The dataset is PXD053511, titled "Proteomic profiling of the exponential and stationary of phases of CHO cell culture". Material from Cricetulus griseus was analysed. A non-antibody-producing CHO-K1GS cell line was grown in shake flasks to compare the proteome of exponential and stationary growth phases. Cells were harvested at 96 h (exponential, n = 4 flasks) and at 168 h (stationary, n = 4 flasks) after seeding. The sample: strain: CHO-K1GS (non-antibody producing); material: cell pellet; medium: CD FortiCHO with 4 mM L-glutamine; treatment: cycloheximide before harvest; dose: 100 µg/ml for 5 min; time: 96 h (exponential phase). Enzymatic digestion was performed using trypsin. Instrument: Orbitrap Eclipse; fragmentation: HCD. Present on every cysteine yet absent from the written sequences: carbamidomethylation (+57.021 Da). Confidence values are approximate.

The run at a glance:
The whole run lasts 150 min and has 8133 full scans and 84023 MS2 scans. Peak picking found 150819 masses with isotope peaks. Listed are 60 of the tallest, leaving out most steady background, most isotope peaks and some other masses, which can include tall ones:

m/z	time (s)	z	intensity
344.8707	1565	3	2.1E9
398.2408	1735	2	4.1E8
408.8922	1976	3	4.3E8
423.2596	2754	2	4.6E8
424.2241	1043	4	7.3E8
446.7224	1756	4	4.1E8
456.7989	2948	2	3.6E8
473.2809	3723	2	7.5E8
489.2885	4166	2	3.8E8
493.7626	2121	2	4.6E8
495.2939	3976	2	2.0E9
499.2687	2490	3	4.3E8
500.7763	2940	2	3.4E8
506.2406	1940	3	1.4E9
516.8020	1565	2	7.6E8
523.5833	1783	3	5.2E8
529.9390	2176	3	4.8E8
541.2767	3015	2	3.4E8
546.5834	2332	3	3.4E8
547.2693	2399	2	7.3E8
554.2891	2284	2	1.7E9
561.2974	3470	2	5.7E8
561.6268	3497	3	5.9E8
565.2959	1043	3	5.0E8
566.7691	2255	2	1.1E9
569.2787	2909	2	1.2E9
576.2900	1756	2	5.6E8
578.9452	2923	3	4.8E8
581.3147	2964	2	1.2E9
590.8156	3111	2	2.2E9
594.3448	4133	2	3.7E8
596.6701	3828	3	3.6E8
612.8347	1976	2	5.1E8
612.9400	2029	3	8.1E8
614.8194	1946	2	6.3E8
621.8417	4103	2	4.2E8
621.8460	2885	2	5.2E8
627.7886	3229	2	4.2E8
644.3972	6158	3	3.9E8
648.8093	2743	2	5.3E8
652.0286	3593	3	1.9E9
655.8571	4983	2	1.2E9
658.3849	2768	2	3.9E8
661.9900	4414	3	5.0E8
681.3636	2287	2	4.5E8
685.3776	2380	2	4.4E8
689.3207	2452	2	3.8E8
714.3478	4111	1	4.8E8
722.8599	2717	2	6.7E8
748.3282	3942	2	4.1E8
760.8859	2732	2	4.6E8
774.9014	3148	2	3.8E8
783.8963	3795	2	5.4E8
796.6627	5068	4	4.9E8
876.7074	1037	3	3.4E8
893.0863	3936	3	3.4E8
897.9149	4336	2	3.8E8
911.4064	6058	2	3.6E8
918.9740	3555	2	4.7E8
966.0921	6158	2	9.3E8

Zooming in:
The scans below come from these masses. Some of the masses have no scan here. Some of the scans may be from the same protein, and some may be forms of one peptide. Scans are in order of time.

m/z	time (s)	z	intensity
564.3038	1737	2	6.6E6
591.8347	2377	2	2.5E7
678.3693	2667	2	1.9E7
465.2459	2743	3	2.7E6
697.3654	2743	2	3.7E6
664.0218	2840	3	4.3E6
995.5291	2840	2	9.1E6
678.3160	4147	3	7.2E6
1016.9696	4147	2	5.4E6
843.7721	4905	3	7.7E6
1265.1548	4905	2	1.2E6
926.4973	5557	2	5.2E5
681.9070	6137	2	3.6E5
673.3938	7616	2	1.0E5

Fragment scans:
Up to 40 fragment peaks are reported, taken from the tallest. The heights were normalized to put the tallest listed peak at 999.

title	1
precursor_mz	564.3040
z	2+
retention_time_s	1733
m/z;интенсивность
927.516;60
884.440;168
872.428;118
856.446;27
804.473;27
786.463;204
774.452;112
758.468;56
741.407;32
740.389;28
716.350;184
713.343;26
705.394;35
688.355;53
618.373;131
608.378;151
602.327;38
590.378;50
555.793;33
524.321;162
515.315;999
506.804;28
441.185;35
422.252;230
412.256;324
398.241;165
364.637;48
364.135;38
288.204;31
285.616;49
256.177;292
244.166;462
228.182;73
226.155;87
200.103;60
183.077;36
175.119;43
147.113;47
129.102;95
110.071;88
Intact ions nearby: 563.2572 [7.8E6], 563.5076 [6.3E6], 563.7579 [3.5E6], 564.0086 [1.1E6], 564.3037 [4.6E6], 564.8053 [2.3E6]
Sequence: RVPS[Phospho]PVPAPK
Confidence in the match: 0.99
Not ruled out: none
From: Serine/arginine repetitive matrix 2 (Srrm2, A0A8C2M1J9)
Peak assignments: 147.113 y1 | 244.166 y2 | 412.256 y4 | 608.378 y6 | 872.428 y8 | 256.177 b2 | 716.350 b6 | 884.440 b8 | 129.102 y1-H2O | 226.155 y2-H2O | 774.452 y8-H3PO4 | 422.252 b4-H3PO4 | 618.373 b6-H3PO4 | 786.463 b8-H3PO4 | 228.182 a2 | 688.355 a6 | 856.446 a8 | 515.315 parent-H3PO4^2+ | 555.793 parent-NH3^2+

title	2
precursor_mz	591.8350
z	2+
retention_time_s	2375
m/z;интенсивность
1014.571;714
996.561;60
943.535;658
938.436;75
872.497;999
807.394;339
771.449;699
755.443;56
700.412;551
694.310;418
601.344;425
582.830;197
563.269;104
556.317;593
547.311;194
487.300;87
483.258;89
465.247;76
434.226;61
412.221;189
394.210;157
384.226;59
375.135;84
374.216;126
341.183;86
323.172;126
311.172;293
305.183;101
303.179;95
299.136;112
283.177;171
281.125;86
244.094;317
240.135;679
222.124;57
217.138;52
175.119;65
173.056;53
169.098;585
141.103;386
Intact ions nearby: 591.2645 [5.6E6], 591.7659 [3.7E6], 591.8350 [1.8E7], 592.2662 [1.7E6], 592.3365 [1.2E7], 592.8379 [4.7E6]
Sequence: APAATAVNLAGAR
Confidence in the match: 0.99
Not ruled out: none
From: Serine/arginine repetitive matrix 2 (Srrm2, A0A8C2M1J9)
Peak assignments: 175.119 y1 | 303.179 y3 | 374.216 y4 | 487.300 y5 | 601.344 y6 | 700.412 y7 | 771.449 y8 | 872.497 y9 | 943.535 y10 | 1014.571 y11 | 556.317 y12^2+ | 169.098 b2 | 240.135 b3 | 311.172 b4 | 412.221 b5 | 483.258 b6 | 996.561 y11-H2O | 547.311 y12-H2O^2+ | 222.124 b3-H2O | 394.210 b5-H2O | 465.247 b6-H2O | 141.103 a2 | 283.177 a4 | 384.226 a5 | 582.830 parent-H2O^2+ | 341.183 PAAT internal
Likely interfering peptide: GDAMIMEETGK (2+, m/z 591.26): 173.056 b2 | 244.094 b3 | 305.183 y3 | 375.135 b4 | 434.226 y4 | 563.269 y5 | 694.310 y6 | 807.394 y7 | 938.436 y8

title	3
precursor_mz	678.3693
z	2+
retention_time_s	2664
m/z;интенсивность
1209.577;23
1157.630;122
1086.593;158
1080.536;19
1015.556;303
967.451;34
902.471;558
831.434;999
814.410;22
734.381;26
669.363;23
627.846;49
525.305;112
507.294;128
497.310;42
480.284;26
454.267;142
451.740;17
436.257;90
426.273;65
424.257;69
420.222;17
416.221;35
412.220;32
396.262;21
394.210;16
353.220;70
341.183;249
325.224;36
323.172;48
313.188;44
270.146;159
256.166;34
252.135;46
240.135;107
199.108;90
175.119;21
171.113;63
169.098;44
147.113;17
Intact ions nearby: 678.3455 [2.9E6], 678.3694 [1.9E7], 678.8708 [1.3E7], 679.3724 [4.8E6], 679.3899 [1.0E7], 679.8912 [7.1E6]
Sequence: TPAALAPSNLSSAR
Confidence in the match: 0.99
Not ruled out: none
From: Serine/arginine repetitive matrix 2 (Srrm2, A0A8C2M1J9)
Peak assignments: 175.119 y1 | 420.222 y4 | 734.381 y7 | 831.434 y8 | 416.221 y8^2+ | 902.471 y9 | 451.740 y9^2+ | 1015.556 y10 | 1086.593 y11 | 1157.630 y12 | 627.846 y13^2+ | 199.108 b2 | 270.146 b3 | 341.183 b4 | 454.267 b5 | 525.305 b6 | 814.410 y8-NH3 | 252.135 b3-H2O | 323.172 b4-H2O | 436.257 b5-H2O | 507.294 b6-H2O | 171.113 a2 | 313.188 a4 | 426.273 a5 | 497.310 a6 | 669.363 parent-H2O^2+ | 169.098 PA internal | 240.135 PAA internal | 256.166 AAL internal | 353.220 PAAL internal | 412.220 PSNL internal | 424.257 PAALA internal

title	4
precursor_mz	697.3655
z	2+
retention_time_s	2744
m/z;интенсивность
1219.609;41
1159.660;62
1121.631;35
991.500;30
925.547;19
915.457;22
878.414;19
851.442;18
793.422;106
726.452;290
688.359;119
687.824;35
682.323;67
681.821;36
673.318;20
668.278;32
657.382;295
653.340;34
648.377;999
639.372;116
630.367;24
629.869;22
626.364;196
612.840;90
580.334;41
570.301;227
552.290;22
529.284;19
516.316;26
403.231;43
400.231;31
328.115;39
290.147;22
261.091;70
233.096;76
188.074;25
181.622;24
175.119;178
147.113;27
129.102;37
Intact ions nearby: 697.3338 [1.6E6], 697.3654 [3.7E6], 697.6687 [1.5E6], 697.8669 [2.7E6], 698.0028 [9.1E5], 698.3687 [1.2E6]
Sequence: VSGRTS[Phospho]PLLLDR
Confidence in the match: 0.95
Not ruled out: none
From: Serine/arginine repetitive matrix 2 (Srrm2, A0A8C2M1J9)
Peak assignments: 175.119 y1 | 290.147 y2 | 403.231 y3 | 516.316 y4 | 726.452 y6 | 400.231 b4 | 668.278 b6 | 878.414 b8 | 991.500 b9 | 1219.609 b11 | 570.301 b6-H3PO4 | 1121.631 b11-H3PO4 | 648.377 parent-H3PO4^2+ | 688.359 parent-H2O^2+

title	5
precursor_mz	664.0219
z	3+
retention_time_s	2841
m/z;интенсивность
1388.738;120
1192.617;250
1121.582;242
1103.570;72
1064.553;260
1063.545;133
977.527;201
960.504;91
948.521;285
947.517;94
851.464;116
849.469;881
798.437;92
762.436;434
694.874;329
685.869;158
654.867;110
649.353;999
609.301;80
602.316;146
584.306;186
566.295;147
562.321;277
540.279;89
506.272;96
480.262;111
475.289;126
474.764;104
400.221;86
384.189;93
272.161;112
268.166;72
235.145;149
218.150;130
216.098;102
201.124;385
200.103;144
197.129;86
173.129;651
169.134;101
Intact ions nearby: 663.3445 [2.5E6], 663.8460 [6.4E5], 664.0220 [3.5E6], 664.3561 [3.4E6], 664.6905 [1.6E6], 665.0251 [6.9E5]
Sequence: SIAQTTPVAGSQSLSSGTVAK
Confidence in the match: 0.99
Not ruled out: none
From: Serine/arginine repetitive matrix 2 (Srrm2, A0A8C2M1J9)
Peak assignments: 218.150 y2 | 475.289 y5 | 562.321 y6 | 649.353 y7 | 762.436 y8 | 849.469 y9 | 977.527 y10 | 1064.553 y11 | 1121.582 y12 | 1192.617 y13 | 1388.738 y15 | 694.874 y15^2+ | 201.124 b2 | 272.161 b3 | 400.221 b4 | 602.316 b6 | 798.437 b8 | 960.504 y10-NH3 | 480.262 y10-H2O^2+ | 1103.570 y12-H2O | 685.869 y15-H2O^2+ | 584.306 b6-H2O | 851.464 b9-H2O | 173.129 a2 | 169.134 PV-CO internal | 197.129 PV internal | 200.103 AQ internal | 216.098 SQ internal | 268.166 PVA internal | 540.279 PVAGSQ internal

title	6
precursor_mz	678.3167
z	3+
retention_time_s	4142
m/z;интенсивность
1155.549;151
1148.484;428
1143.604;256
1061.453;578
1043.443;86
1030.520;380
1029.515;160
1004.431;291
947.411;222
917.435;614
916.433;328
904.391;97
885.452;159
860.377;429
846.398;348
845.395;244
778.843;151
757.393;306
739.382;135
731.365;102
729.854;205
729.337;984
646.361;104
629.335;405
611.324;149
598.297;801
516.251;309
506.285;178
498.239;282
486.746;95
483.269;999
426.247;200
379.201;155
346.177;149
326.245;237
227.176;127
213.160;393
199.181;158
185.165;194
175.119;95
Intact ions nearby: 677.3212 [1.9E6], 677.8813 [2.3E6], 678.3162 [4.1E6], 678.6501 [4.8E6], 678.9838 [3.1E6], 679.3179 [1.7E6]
Sequence: TPMSVLQQSGGSMMDGPGPR
Confidence in the match: 0.98
Not ruled out: none
From: Serine/arginine repetitive matrix 2 (Srrm2, A0A8C2M1J9)
Peak assignments: 175.119 y1 | 426.247 y4 | 483.269 y5 | 598.297 y6 | 729.337 y7 | 860.377 y8 | 947.411 y9 | 1004.431 y10 | 1061.453 y11 | 1148.484 y12 | 516.251 b5 | 629.335 b6 | 757.393 b7 | 885.452 b8 | 1029.515 b10 | 1043.443 y11-H2O | 498.239 b5-H2O | 611.324 b6-H2O | 739.382 b7-H2O | 1155.549 b12-H2O | 185.165 VL-CO internal | 213.160 VL internal

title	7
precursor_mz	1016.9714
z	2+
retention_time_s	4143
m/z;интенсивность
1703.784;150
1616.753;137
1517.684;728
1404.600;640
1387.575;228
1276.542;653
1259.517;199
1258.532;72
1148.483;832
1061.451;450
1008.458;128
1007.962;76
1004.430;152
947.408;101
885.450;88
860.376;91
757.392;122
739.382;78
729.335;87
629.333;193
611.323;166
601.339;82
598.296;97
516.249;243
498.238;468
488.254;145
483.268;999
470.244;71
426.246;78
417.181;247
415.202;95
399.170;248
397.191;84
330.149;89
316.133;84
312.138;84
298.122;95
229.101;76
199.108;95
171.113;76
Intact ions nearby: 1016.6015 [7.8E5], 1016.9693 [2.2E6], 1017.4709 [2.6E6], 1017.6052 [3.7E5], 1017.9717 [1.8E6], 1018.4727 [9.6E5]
The same neutral mass as scan 6, at another charge and at about the same time. Recurring here: scan 6's y5, y6, y7, y8, y9, y10, y11 and y12.
Sequence: TPMSVLQQSGGSMMDGPGPR
Confidence in the match: 0.99
Not ruled out: none
From: Serine/arginine repetitive matrix 2 (Srrm2, A0A8C2M1J9)
Peak assignments: 426.246 y4 | 483.268 y5 | 598.296 y6 | 729.335 y7 | 860.376 y8 | 947.408 y9 | 1004.430 y10 | 1061.451 y11 | 1148.483 y12 | 1276.542 y13 | 1404.600 y14 | 1517.684 y15 | 1616.753 y16 | 1703.784 y17 | 199.108 b2 | 330.149 b3 | 417.181 b4 | 516.249 b5 | 629.333 b6 | 757.392 b7 | 885.450 b8 | 1258.532 y13-H2O | 1259.517 y13-NH3 | 1387.575 y14-NH3 | 312.138 b3-H2O | 399.170 b4-H2O | 498.238 b5-H2O | 611.323 b6-H2O | 739.382 b7-H2O | 171.113 a2 | 488.254 a5 | 601.339 a6 | 1007.962 parent-H2O^2+ | 1008.458 parent-NH3^2+ | 229.101 PM internal | 298.122 PMS-H2O internal | 316.133 PMS internal | 415.202 PMSV internal

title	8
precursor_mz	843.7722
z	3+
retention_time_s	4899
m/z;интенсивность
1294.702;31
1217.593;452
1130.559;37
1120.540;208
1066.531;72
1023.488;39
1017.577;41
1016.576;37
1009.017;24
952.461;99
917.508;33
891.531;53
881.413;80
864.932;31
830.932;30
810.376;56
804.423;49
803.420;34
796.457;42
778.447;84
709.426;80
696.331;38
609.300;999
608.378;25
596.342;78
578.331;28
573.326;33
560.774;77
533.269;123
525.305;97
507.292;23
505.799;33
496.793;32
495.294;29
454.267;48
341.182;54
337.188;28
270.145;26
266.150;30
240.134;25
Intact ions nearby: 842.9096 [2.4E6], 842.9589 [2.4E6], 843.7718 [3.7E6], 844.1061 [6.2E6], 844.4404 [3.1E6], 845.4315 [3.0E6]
Sequence: TPAALAALSLTGSGTPPAAANYPSSSR
Confidence in the match: 0.99
Not ruled out: none
From: Serine/arginine repetitive matrix 2 (Srrm2, A0A8C2M1J9)
Peak assignments: 533.269 y5 | 696.331 y6 | 810.376 y7 | 881.413 y8 | 1023.488 y10 | 1120.540 y11 | 560.774 y11^2+ | 1217.593 y12 | 609.300 y12^2+ | 270.145 b3 | 341.182 b4 | 454.267 b5 | 525.305 b6 | 596.342 b7 | 709.426 b8 | 796.457 b9 | 507.292 b6-H2O | 578.331 b7-H2O | 778.447 b9-H2O | 891.531 b10-H2O | 1294.702 b15-H2O | 240.134 PAA internal | 266.150 PPA internal | 337.188 PPAA internal | 495.294 PAALAA internal

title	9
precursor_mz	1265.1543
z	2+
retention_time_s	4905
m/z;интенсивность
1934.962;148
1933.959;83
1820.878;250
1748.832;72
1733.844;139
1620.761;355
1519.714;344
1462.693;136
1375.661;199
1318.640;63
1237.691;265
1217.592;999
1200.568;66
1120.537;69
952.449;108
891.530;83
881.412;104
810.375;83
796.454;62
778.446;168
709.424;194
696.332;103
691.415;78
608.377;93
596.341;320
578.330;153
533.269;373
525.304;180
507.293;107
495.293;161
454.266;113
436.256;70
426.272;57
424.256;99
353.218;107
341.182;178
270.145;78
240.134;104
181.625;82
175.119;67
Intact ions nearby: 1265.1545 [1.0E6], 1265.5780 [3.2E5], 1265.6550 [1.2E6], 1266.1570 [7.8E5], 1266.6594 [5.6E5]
Same neutral mass as scan 8, in a different charge state and at about the same time. Shared peaks include that scan's b8, b9, y5, y6, y7, y8, y11 and y12.
Sequence: TPAALAALSLTGSGTPPAAANYPSSSR
Confidence in the match: 0.99
Not ruled out: none
From: Serine/arginine repetitive matrix 2 (Srrm2, A0A8C2M1J9)
Peak assignments: 175.119 y1 | 533.269 y5 | 696.332 y6 | 810.375 y7 | 881.412 y8 | 952.449 y9 | 1120.537 y11 | 1217.592 y12 | 1318.640 y13 | 1375.661 y14 | 1462.693 y15 | 1519.714 y16 | 1620.761 y17 | 1733.844 y18 | 1820.878 y19 | 1933.959 y20 | 270.145 b3 | 341.182 b4 | 454.266 b5 | 525.304 b6 | 596.341 b7 | 709.424 b8 | 796.454 b9 | 1200.568 y12-NH3 | 436.256 b5-H2O | 507.293 b6-H2O | 578.330 b7-H2O | 691.415 b8-H2O | 778.446 b9-H2O | 891.530 b10-H2O | 426.272 a5 | 240.134 PAA internal | 353.218 PAAL internal | 424.256 PAALA internal | 495.293 PAALAA internal | 1934.962 y20 isotope

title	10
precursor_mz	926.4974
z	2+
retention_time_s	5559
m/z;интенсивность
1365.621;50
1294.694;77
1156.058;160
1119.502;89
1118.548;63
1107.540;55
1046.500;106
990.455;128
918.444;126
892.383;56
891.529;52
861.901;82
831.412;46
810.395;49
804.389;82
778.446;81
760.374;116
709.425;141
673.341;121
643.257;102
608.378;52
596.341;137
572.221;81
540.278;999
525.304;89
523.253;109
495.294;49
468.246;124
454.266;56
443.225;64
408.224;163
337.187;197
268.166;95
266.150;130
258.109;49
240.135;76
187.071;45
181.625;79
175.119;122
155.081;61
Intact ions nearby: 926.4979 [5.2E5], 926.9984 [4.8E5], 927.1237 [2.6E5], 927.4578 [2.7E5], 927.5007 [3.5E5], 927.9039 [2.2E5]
Relative to scan 9, this peptide measures about 677.31 Da lighter. Shared peaks include that scan's b5, b6, b7 and b8. Shifted by that mass: that scan's y11 to 443.225 (y5 here), y12 to 540.278 (y6 here).
Sequence: TPAALAALSLTGSGTPPAAAN
Confidence in the match: 0.90
Not ruled out: none
From: Serine/arginine repetitive matrix 2 (Srrm2, A0A8C2M1J9)
Peak assignments: 443.225 y5 | 540.278 y6 | 454.266 b5 | 525.304 b6 | 596.341 b7 | 709.425 b8 | 187.071 y2-NH3 | 258.109 y3-NH3 | 523.253 y6-NH3 | 778.446 b9-H2O | 891.529 b10-H2O | 1294.694 b15-H2O | 240.135 PAA internal | 266.150 PPA internal | 337.187 PPAA internal | 408.224 PPAAA internal | 495.294 PAALAA internal

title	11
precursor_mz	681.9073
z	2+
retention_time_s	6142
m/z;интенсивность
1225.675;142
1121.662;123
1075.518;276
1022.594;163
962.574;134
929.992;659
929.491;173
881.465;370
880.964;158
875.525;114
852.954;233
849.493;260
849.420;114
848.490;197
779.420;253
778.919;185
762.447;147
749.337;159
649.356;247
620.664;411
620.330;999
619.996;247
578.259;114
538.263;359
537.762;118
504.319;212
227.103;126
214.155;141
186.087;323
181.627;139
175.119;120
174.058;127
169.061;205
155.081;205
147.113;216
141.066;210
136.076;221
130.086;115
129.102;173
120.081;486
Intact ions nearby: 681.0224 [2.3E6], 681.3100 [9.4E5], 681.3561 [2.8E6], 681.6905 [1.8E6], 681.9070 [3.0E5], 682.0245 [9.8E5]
Sequence: QLVFLLPEYLK
Confidence in the match: 0.99
Not ruled out: none
From: Ribonuclease H2 subunit B (Rnaseh2b, A0A061IKH0)
Peak assignments: 147.113 y1 | 649.356 y5 | 762.447 y6 | 875.525 y7 | 1022.594 y8 | 1121.662 y9 | 129.102 y1-H2O | 130.086 y1-NH3 | 214.155 a2 | 120.081 immonium F | 136.076 immonium Y

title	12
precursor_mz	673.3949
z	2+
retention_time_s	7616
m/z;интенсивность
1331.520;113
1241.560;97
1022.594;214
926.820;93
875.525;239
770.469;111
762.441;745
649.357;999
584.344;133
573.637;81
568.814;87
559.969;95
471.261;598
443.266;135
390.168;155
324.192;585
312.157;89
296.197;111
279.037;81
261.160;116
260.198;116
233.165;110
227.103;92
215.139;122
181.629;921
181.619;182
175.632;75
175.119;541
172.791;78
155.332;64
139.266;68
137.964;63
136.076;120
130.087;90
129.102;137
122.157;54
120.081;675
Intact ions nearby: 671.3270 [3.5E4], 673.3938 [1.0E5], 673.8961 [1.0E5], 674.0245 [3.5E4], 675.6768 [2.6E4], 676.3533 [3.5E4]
Compared with scan 11, the neutral mass is about 17.02 Da lighter. Recurring here: that scan's y5, y6, y7 and y8.
Sequence: [Gln->pyro-Glu]-QLVFLLPEYLK
Confidence in the match: 0.99
Not ruled out: none
From: Ribonuclease H2 subunit B (Rnaseh2b, A0A061IKH0)
Peak assignments: 260.198 y2 | 649.357 y5 | 762.441 y6 | 875.525 y7 | 1022.594 y8 | 324.192 b3 | 471.261 b4 | 584.344 b5 | 129.102 y1-H2O | 130.087 y1-NH3 | 296.197 a3 | 443.266 a4 | 227.103 PE internal | 233.165 FL-CO internal | 261.160 FL internal | 390.168 PEY internal | 120.081 immonium F | 136.076 immonium Y

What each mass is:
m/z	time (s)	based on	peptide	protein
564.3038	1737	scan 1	RVPS[Phospho]PVPAPK	Srrm2
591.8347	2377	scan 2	APAATAVNLAGAR	Srrm2
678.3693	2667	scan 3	TPAALAPSNLSSAR	Srrm2
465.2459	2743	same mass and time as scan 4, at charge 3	VSGRTS[Phospho]PLLLDR	Srrm2
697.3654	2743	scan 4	VSGRTS[Phospho]PLLLDR	Srrm2
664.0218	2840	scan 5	SIAQTTPVAGSQSLSSGTVAK	Srrm2
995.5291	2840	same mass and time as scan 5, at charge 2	SIAQTTPVAGSQSLSSGTVAK	Srrm2
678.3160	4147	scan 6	TPMSVLQQSGGSMMDGPGPR	Srrm2
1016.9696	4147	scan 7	TPMSVLQQSGGSMMDGPGPR	Srrm2
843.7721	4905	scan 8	TPAALAALSLTGSGTPPAAANYPSSSR	Srrm2
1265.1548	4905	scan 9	TPAALAALSLTGSGTPPAAANYPSSSR	Srrm2
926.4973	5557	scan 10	TPAALAALSLTGSGTPPAAAN	Srrm2
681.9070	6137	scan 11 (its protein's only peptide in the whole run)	QLVFLLPEYLK	Rnaseh2b (rests on one peptide)
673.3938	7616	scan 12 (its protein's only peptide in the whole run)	[Gln->pyro-Glu]-QLVFLLPEYLK	Rnaseh2b (rests on one peptide)

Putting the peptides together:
- Scans 1, 2, 3, 4, 5, 6, 7, 8, 9 and 10: 8 peptides of Serine/arginine repetitive matrix 2 (Srrm2, A0A8C2M1J9). These scans cover residues 2099-2118, 2244-2283, 2312-2325, 2348-2359, 2416-2436 and 2532-2541 of its 2704 residues.